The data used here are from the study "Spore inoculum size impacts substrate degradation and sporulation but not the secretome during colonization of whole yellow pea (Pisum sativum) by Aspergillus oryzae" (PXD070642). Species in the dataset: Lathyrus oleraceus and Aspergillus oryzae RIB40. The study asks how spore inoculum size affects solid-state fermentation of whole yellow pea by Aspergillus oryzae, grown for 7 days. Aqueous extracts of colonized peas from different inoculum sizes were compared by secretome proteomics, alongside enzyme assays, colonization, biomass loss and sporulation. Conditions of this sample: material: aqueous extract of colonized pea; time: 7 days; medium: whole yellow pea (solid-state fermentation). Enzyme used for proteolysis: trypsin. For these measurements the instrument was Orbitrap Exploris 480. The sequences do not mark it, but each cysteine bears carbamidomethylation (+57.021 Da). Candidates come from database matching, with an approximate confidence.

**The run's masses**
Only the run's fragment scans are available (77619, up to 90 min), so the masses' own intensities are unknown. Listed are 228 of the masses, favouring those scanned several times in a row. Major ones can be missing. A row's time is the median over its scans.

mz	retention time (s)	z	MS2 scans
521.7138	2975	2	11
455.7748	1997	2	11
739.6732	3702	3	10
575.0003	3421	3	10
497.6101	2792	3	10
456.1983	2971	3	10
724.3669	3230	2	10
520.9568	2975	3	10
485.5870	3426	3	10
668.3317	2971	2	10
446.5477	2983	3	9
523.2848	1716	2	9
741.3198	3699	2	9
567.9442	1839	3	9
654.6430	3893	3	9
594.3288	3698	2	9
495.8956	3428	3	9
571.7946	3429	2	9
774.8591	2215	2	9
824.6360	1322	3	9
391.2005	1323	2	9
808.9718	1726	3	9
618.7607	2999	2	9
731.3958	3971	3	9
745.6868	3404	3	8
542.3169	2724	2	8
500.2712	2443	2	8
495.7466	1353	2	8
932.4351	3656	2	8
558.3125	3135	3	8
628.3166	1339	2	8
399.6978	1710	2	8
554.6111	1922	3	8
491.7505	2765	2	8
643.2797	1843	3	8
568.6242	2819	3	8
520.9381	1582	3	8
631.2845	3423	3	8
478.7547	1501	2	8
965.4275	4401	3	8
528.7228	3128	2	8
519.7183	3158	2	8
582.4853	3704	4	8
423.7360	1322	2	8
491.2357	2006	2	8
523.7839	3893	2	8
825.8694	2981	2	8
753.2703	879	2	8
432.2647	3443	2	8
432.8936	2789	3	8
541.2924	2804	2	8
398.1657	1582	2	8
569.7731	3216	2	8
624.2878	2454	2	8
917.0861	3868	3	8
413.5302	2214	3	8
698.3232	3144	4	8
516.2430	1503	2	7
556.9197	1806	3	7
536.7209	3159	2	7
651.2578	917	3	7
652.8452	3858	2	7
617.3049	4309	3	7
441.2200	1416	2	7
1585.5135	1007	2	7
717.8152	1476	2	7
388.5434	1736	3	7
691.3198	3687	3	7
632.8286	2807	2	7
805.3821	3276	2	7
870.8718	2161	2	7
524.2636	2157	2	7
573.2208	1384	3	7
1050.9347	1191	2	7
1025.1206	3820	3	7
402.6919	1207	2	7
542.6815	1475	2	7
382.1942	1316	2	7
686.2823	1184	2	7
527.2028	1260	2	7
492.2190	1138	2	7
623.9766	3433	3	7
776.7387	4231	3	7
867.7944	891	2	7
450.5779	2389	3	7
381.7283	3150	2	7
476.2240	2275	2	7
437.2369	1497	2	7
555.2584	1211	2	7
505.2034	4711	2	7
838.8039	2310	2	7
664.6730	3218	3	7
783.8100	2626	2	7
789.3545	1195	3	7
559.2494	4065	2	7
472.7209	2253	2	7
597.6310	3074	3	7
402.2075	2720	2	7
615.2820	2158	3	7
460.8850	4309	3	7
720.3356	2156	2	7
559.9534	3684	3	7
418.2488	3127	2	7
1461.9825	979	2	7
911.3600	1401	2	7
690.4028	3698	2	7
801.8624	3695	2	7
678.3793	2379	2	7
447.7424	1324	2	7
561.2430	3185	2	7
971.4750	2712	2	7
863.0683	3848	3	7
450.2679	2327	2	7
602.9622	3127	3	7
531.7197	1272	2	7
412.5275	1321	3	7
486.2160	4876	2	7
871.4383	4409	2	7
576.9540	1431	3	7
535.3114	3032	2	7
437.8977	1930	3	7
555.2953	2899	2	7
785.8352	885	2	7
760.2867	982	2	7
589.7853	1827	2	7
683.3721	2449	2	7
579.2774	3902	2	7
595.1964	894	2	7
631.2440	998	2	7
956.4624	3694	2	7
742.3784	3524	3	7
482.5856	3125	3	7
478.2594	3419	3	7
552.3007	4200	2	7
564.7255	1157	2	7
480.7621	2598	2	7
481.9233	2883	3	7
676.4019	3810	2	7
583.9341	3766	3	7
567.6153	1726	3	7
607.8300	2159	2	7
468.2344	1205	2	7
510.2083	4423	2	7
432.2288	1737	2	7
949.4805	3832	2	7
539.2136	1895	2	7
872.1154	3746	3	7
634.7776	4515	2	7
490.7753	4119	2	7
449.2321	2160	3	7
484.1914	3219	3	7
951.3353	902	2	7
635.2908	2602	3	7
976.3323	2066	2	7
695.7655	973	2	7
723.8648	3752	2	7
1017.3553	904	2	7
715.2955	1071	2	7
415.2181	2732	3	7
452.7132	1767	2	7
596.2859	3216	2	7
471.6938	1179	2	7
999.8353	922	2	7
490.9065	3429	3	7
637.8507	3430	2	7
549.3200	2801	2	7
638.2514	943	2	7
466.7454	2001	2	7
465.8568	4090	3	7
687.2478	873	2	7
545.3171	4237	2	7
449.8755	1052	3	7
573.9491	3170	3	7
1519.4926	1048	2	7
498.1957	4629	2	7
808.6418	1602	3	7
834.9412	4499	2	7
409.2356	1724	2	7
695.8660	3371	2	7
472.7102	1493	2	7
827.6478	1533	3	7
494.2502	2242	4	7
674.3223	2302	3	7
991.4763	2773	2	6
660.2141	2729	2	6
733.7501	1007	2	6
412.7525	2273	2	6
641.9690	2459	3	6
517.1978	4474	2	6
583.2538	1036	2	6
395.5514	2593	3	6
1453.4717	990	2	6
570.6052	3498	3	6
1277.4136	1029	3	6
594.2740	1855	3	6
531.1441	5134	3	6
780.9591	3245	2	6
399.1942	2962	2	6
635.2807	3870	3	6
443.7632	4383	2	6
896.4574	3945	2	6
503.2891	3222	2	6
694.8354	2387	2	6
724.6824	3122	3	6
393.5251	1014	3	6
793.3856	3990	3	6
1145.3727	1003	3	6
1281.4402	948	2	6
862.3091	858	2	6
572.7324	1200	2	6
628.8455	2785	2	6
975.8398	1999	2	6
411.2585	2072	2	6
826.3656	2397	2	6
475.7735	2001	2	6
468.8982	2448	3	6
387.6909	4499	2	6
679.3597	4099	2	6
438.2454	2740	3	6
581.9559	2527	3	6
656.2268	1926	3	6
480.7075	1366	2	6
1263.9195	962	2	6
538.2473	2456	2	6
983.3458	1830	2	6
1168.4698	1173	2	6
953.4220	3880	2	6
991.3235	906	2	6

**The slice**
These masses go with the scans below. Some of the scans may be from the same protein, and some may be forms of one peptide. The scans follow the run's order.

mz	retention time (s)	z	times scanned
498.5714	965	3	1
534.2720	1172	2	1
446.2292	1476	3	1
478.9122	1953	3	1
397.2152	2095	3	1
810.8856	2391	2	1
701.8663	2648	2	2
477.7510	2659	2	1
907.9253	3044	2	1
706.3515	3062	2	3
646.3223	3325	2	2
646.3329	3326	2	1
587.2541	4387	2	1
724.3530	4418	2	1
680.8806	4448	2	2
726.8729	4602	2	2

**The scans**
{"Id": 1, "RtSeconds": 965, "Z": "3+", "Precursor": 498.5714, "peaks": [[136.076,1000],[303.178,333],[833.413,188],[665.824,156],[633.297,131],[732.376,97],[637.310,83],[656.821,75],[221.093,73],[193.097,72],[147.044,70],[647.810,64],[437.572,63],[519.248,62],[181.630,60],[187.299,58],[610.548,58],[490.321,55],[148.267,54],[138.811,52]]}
Sequence: YGTTTHTVNTDQR [0.99]
Fragment ions:
| m/z | ion |
|---|---|
| 136.076 | imm Y |
| 193.097 | a2 |
| 221.093 | b2 |
| 303.178 | y2 |
| 519.248 | y4 |
| 633.297 | y5 |
| 637.310 | y11++ |
| 656.821 | y12-H2O++ |
| 665.824 | y12++ |
| 732.376 | y6 |
| 833.413 | y7 |

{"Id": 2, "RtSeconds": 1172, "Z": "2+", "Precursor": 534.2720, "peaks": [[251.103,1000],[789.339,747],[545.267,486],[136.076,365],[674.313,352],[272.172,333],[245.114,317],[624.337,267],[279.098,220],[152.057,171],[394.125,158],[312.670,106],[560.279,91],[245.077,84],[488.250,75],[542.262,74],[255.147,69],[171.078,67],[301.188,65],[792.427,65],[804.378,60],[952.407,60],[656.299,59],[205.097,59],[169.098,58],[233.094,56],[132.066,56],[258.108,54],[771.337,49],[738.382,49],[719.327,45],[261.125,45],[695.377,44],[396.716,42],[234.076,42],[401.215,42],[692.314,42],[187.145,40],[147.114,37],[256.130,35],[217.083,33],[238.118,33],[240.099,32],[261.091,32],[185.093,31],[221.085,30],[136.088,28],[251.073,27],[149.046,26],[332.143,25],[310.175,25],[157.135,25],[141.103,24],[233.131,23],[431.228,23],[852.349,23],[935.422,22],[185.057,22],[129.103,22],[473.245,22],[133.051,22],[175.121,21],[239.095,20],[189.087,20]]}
Sequence: STSPAPPEPGK [0.80]
Fragment ions:
| m/z | ion |
|---|---|
| 129.103 | y1-H2O |
| 147.114 | y1 |
| 171.078 | b2-H2O |
| 189.087 | b2 |
| 258.108 | b3-H2O |
| 301.188 | y3 |
| 312.670 | y6++ |
| 396.716 | y8++ |
| 431.228 | y9-H2O++ |
| 624.337 | y6 |
| 695.377 | y7 |
| 792.427 | y8 |

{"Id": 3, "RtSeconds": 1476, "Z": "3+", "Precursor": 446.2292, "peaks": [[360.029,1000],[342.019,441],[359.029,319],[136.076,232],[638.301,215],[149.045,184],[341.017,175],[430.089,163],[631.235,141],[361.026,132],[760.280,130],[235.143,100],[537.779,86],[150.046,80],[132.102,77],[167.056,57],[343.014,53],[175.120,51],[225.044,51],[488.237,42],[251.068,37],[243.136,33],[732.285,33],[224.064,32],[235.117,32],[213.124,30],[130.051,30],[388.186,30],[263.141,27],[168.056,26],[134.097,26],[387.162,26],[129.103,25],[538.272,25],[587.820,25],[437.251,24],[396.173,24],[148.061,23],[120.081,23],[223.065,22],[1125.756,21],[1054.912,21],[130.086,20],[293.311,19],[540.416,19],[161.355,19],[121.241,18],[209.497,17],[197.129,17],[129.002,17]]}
Sequence: YVVSIHPHNDR [0.85]
Fragment ions:
| m/z | ion |
|---|---|
| 136.076 | imm Y |
| 175.120 | y1 |
| 235.143 | a2 |
| 263.141 | b2 |
| 387.162 | y3-NH3 |
| 388.186 | y6++ |
| 537.779 | y9++ |
| 638.301 | y5 |

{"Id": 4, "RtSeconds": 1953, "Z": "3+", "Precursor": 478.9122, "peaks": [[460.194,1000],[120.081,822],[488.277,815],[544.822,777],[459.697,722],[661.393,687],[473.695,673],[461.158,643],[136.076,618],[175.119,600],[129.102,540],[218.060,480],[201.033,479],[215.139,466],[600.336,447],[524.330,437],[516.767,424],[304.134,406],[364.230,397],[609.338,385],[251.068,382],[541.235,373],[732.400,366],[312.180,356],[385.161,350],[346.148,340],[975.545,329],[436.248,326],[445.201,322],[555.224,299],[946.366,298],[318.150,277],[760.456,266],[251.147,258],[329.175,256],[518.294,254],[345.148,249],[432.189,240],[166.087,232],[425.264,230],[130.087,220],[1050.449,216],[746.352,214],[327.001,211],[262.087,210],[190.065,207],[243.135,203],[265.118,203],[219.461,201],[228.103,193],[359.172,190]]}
Sequence: GCELSQVHVLHR [0.99]
Fragment ions:
| m/z | ion |
|---|---|
| 175.119 | y1 |
| 190.065 | a2 |
| 218.060 | b2 |
| 312.180 | y2 |
| 425.264 | y3 |
| 432.189 | a4 |
| 436.248 | y7-NH3++ |
| 460.194 | b4 |
| 488.277 | y8++ |
| 524.330 | y4 |
| 544.822 | y9++ |
| 600.336 | y10-H2O++ |
| 609.338 | y10++ |
| 661.393 | y5 |
| 760.456 | y6 |
| 975.545 | y8 |

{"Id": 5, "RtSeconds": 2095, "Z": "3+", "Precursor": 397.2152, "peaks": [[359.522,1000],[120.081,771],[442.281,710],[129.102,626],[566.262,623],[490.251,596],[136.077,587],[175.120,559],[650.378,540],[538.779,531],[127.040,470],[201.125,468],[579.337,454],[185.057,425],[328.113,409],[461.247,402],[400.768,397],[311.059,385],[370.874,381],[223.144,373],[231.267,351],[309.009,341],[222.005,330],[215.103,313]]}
Sequence: LPDDVAHAVPR [0.99]
Fragment ions:
| m/z | ion |
|---|---|
| 175.120 | y1 |
| 328.113 | internal-PDD |
| 359.522 | y10+++ |
| 442.281 | y4 |
| 490.251 | y9++ |
| 538.779 | y10++ |
| 579.337 | y5 |
| 650.378 | y6 |

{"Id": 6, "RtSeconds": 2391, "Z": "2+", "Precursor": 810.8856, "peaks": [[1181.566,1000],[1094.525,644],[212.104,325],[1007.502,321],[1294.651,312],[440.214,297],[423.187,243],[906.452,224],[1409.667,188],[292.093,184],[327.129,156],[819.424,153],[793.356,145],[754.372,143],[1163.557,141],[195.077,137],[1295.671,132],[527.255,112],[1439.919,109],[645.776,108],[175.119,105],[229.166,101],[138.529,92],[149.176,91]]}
Sequence: NPDLSSTSDTTDVIR [0.99]
Fragment ions:
| m/z | ion |
|---|---|
| 175.119 | y1 |
| 195.077 | b2-NH3 |
| 212.104 | b2 |
| 327.129 | b3 |
| 423.187 | b4-NH3 |
| 440.214 | b4 |
| 527.255 | b5 |
| 819.424 | y7 |
| 906.452 | y8 |
| 1007.502 | y9 |
| 1094.525 | y10 |
| 1163.557 | y11-H2O |
| 1181.566 | y11 |
| 1294.651 | y12 |
| 1409.667 | y13 |

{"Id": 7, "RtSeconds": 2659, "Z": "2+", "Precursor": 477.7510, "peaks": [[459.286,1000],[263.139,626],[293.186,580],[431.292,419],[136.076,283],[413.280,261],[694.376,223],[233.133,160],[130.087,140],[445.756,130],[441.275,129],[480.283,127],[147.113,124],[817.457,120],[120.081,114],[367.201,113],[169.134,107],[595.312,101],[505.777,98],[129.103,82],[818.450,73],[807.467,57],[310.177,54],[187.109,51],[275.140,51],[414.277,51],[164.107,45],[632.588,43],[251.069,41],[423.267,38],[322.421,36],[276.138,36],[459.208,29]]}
Sequence: M[Oxidation]LVDIGYK [0.99]
Fragment ions:
| m/z | ion |
|---|---|
| 129.103 | y1-H2O |
| 130.087 | y1-NH3 |
| 136.076 | imm Y |
| 147.113 | y1 |
| 233.133 | a2 |
| 310.177 | y2 |
| 367.201 | y3 |
| 441.275 | internal-LVDI |
| 445.756 | precursor-CH4SO++ |
| 480.283 | y4 |
| 595.312 | y5 |
| 694.376 | y6 |
| 807.467 | y7 |

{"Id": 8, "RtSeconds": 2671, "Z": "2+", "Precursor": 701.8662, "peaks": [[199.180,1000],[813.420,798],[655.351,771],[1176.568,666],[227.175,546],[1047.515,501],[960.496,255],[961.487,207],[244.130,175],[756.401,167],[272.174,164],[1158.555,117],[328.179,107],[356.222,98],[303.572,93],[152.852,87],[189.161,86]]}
Sequence: LIESFGTPQGTPR [0.99]
Fragment ions:
| m/z | ion |
|---|---|
| 199.180 | a2 |
| 227.175 | b2 |
| 272.174 | y2 |
| 328.179 | y6++ |
| 356.222 | b3 |
| 655.351 | y6 |
| 756.401 | y7 |
| 813.420 | y8 |
| 960.496 | y9 |
| 1047.515 | y10 |
| 1158.555 | y11-H2O |
| 1176.568 | y11 |

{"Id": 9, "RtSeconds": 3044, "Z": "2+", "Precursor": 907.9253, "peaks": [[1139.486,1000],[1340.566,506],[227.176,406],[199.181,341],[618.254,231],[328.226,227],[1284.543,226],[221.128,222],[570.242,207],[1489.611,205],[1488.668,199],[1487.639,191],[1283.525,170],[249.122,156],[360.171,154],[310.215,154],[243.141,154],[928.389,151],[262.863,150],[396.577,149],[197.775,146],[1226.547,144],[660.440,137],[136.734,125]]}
Sequence: ILTFGGSPNYEDSDATK [0.90]
Fragment ions:
| m/z | ion |
|---|---|
| 199.181 | a2 |
| 221.128 | internal-TF-CO |
| 227.176 | b2 |
| 249.122 | internal-TF |
| 310.215 | b3-H2O |
| 328.226 | b3 |
| 570.242 | y10++ |
| 928.389 | y8 |
| 1139.486 | y10 |
| 1283.525 | y12 |
| 1340.566 | y13 |
| 1487.639 | y14 |

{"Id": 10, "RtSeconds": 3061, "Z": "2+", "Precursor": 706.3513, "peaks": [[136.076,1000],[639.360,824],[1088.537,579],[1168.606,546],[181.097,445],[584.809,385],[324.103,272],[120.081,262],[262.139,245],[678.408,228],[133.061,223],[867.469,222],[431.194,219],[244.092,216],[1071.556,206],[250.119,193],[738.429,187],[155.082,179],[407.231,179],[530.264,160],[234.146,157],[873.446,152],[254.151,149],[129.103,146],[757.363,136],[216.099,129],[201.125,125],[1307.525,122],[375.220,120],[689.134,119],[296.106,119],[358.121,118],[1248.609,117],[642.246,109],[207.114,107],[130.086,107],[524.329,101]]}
Sequence: DQPGFEVPNGVPR [0.90]
Fragment ions:
| m/z | ion |
|---|---|
| 120.081 | imm F |
| 216.099 | a2 |
| 244.092 | b2 |
| 254.151 | internal-GVP |
| 431.194 | internal-PGFE |
| 530.264 | internal-PGFEV |
| 584.809 | y11++ |
| 639.360 | y6 |
| 738.429 | y7 |
| 867.469 | y8 |
| 1071.556 | y10 |
| 1168.606 | y11 |

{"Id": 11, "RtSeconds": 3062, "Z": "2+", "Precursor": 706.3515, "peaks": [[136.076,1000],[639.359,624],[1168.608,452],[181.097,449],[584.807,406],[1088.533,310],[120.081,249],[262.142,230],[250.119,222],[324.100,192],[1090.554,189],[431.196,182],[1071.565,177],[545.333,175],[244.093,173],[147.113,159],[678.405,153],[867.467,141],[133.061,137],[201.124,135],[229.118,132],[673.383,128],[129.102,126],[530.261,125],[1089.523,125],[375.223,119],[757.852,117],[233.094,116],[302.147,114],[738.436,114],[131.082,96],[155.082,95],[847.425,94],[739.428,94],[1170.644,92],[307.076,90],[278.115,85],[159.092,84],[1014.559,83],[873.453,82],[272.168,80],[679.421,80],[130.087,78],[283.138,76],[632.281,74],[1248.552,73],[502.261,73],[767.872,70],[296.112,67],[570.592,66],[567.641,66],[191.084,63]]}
Same precursor as scan 10 and at about the same time. The peaks in common include scan 10's b2, y6, y7, y8, y10, y11 and y11++.
Sequence: DQPGFEVPNGVPR [0.99]
Fragment ions:
| m/z | ion |
|---|---|
| 120.081 | imm F |
| 244.093 | b2 |
| 272.168 | y2 |
| 283.138 | internal-QPG |
| 431.196 | internal-PGFE |
| 530.261 | internal-PGFEV |
| 584.807 | y11++ |
| 639.359 | y6 |
| 738.436 | y7 |
| 867.467 | y8 |
| 1071.565 | y10 |
| 1168.608 | y11 |

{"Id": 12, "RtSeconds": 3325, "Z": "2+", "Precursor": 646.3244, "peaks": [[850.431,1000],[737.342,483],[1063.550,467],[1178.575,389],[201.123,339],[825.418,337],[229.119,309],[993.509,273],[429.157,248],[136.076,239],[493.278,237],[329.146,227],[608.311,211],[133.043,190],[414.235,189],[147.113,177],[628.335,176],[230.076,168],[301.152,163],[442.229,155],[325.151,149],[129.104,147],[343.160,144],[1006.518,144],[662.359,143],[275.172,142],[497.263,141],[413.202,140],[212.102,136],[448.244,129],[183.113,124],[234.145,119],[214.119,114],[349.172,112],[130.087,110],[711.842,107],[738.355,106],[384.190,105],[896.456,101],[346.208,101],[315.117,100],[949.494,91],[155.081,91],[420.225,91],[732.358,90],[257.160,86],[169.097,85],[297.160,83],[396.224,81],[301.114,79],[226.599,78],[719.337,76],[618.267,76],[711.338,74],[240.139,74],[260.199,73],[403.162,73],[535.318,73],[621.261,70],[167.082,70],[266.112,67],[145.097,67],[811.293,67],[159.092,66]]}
Sequence: LDGGVIEDFAQK [0.90]
Fragment ions:
| m/z | ion |
|---|---|
| 129.104 | y1-H2O |
| 130.087 | y1-NH3 |
| 147.113 | y1 |
| 201.123 | a2 |
| 214.119 | internal-GGV |
| 229.119 | b2 |
| 230.076 | internal-DGG |
| 257.160 | y2-H2O |
| 275.172 | y2 |
| 325.151 | b4-H2O |
| 329.146 | internal-DGGV |
| 343.160 | b4 |
| 346.208 | y3 |
| 414.235 | a5 |
| 442.229 | b5 |
| 493.278 | y4 |
| 608.311 | y5 |
| 719.337 | y6-H2O |
| 737.342 | y6 |
| 850.431 | y7 |
| 949.494 | y8 |
| 1006.518 | y9 |
| 1063.550 | y10 |
| 1178.575 | y11 |

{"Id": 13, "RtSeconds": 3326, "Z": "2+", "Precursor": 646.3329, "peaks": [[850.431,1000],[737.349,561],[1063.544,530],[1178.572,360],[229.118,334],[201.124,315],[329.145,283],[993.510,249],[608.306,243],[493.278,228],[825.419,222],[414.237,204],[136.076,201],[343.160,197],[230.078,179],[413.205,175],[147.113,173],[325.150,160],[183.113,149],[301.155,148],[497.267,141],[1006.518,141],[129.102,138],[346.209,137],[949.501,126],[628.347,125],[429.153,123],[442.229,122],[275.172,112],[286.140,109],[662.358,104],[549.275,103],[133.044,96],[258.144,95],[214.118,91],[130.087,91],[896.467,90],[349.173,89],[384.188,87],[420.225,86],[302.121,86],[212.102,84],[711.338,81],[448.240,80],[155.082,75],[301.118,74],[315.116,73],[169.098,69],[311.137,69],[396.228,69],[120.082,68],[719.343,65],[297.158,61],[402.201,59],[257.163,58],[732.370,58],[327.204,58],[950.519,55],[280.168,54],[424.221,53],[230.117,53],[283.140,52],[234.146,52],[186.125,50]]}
The same precursor as scan 12 and at about the same time. The peaks in common include scan 12's y4, y5, y6, y7, y8, y9, y10 and y11.
Sequence: LDGGVIEDFAQK [0.99]
Fragment ions:
| m/z | ion |
|---|---|
| 120.082 | imm F |
| 129.102 | y1-H2O |
| 130.087 | y1-NH3 |
| 147.113 | y1 |
| 201.124 | a2 |
| 214.118 | internal-GGV |
| 229.118 | b2 |
| 230.078 | internal-DGG |
| 257.163 | y2-H2O |
| 258.144 | a3 |
| 275.172 | y2 |
| 286.140 | b3 |
| 325.150 | b4-H2O |
| 327.204 | internal-GGVI |
| 329.145 | internal-DGGV |
| 343.160 | b4 |
| 346.209 | y3 |
| 414.237 | a5 |
| 424.221 | b5-H2O |
| 442.229 | b5 |
| 493.278 | y4 |
| 608.306 | y5 |
| 719.343 | y6-H2O |
| 737.349 | y6 |
| 850.431 | y7 |
| 949.501 | y8 |
| 1006.518 | y9 |
| 1063.544 | y10 |
| 1178.572 | y11 |

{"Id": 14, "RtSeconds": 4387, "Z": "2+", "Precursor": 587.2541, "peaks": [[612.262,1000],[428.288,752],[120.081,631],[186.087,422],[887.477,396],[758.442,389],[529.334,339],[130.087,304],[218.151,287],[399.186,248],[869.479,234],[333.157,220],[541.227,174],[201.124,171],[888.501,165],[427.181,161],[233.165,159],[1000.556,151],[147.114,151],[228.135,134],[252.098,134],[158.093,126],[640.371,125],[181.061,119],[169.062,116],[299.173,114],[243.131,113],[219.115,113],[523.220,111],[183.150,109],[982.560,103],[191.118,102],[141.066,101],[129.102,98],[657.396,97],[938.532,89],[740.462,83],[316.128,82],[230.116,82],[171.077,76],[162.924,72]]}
Sequence: no reliable match

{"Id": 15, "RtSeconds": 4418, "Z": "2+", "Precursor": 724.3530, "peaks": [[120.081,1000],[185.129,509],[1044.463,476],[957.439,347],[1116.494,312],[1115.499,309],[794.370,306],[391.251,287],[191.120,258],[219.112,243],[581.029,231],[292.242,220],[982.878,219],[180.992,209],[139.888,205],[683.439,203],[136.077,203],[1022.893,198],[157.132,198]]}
Sequence: no peptide assigned

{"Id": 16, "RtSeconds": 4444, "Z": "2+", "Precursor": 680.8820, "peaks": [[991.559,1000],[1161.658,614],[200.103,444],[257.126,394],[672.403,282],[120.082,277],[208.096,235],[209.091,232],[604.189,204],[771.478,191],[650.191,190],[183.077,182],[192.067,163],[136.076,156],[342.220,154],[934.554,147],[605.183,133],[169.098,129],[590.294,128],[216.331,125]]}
Sequence: AQGIGYVLELAAR [0.99]
Fragment ions:
| m/z | ion |
|---|---|
| 136.076 | imm Y |
| 183.077 | b2-NH3 |
| 200.103 | b2 |
| 257.126 | b3 |
| 590.294 | b6 |
| 672.403 | y6 |
| 771.478 | y7 |
| 934.554 | y8 |
| 991.559 | y9 |
| 1161.658 | y11 |

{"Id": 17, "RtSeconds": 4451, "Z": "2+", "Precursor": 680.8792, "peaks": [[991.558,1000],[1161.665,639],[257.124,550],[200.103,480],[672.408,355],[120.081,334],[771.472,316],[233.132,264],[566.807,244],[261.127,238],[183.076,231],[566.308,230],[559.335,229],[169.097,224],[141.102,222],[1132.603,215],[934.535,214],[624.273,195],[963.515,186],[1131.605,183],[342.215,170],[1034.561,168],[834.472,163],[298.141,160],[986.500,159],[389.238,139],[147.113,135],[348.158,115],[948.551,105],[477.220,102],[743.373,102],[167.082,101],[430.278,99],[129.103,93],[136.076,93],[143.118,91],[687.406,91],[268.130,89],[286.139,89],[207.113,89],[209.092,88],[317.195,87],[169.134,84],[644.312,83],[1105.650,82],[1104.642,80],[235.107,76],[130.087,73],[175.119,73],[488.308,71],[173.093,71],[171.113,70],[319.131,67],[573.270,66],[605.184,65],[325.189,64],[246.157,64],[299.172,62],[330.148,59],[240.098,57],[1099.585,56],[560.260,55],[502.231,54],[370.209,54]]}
The same precursor as scan 16 and at about the same time. The peaks in common include scan 16's b2, b3, y6, y7, y8, y9 and y11.
Sequence: AQGIGYVLELAAR [0.99]
Fragment ions:
| m/z | ion |
|---|---|
| 136.076 | imm Y |
| 143.118 | internal-GI-CO |
| 171.113 | internal-GI |
| 175.119 | y1 |
| 183.076 | b2-NH3 |
| 200.103 | b2 |
| 240.098 | b3-NH3 |
| 246.157 | y2 |
| 257.124 | b3 |
| 299.172 | internal-QGI |
| 317.195 | y3 |
| 342.215 | a4 |
| 370.209 | b4 |
| 430.278 | y4 |
| 573.270 | b6-NH3 |
| 672.408 | y6 |
| 771.472 | y7 |
| 934.535 | y8 |
| 991.558 | y9 |
| 1104.642 | y10 |
| 1105.650 | y10 isotope |
| 1161.665 | y11 |

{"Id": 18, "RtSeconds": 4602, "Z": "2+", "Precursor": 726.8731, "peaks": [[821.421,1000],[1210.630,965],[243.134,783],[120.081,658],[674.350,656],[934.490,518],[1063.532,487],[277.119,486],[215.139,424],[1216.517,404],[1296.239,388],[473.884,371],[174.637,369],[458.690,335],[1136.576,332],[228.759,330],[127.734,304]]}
Sequence: IEFELFSDVTPR [0.90]
Fragment ions:
| m/z | ion |
|---|---|
| 120.081 | imm F |
| 215.139 | a2 |
| 243.134 | b2 |
| 277.119 | internal-EF |
| 674.350 | y6 |
| 821.421 | y7 |
| 934.490 | y8 |
| 1063.532 | y9 |
| 1210.630 | y10 |

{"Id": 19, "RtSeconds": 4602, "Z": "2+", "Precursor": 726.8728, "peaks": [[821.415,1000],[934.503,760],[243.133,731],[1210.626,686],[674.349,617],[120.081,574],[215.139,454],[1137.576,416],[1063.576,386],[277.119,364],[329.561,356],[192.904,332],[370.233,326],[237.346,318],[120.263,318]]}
The same precursor as scan 18 and at about the same time. Recurring here: that scan's b2, y6, y7, y8 and y10.
Sequence: IEFELFSDVTPR [0.90]
Fragment ions:
| m/z | ion |
|---|---|
| 120.081 | imm F |
| 215.139 | a2 |
| 243.133 | b2 |
| 277.119 | internal-EF |
| 674.349 | y6 |
| 821.415 | y7 |
| 934.503 | y8 |
| 1210.626 | y10 |

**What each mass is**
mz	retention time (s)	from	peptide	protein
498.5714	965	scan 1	YGTTTHTVNTDQR	DNA, SC308 (Q2UPF0)
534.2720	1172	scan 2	STSPAPPEPGK (uncertain)	2-isopropylmalate synthase (Q2UQI7), if the peptide is right
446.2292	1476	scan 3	YVVSIHPHNDR	2-isopropylmalate synthase (Q2UQI7)
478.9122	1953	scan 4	GCELSQVHVLHR	DNA, SC010 (Q2TXC3)
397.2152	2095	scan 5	LPDDVAHAVPR	DNA, SC010 (Q2TXC3)
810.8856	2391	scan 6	NPDLSSTSDTTDVIR	DNA, SC010 (Q2TXC3)
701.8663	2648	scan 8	LIESFGTPQGTPR	Peptidyl-prolyl cis-trans isomerase (Q2U5W2)
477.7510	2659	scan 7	M[Oxidation]LVDIGYK	2-isopropylmalate synthase (Q2UQI7)
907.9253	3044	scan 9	ILTFGGSPNYEDSDATK	DNA, SC308 (Q2UPF0)
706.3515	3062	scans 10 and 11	DQPGFEVPNGVPR	DNA, SC010 (Q2TXC3)
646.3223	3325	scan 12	LDGGVIEDFAQK	DNA, SC010 (Q2TXC3)
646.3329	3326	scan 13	LDGGVIEDFAQK	DNA, SC010 (Q2TXC3)
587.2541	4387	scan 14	no label	-
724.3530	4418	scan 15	no label	-
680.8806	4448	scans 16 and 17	AQGIGYVLELAAR	DNA, SC010 (Q2TXC3)
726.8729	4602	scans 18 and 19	IEFELFSDVTPR	Peptidyl-prolyl cis-trans isomerase (Q2U5W2)

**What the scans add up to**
- Scans 1 and 9: 2 peptides of DNA, SC308 (AO090308000021, Q2UPF0). These scans cover residues 452-468 and 632-644 of its 695 residues.
- Scans 3 and 7: 2 peptides of 2-isopropylmalate synthase (AO090005001230, Q2UQI7). These scans cover residues 62-69 and 245-255 of its 644 residues. Scan 2 may belong here too.
- Scans 4, 5, 6, 10, 11, 12, 13, 16 and 17: 6 peptides of DNA, SC010 (AO090010000202, Q2TXC3). These scans cover residues 57-81, 92-103, 333-345, 404-414 and 451-465 of its 527 residues.
- Scans 8, 18 and 19: 2 peptides of Peptidyl-prolyl cis-trans isomerase (AO090120000486, Q2U5W2). These scans cover residues 20-31 and 141-153 of its 165 residues.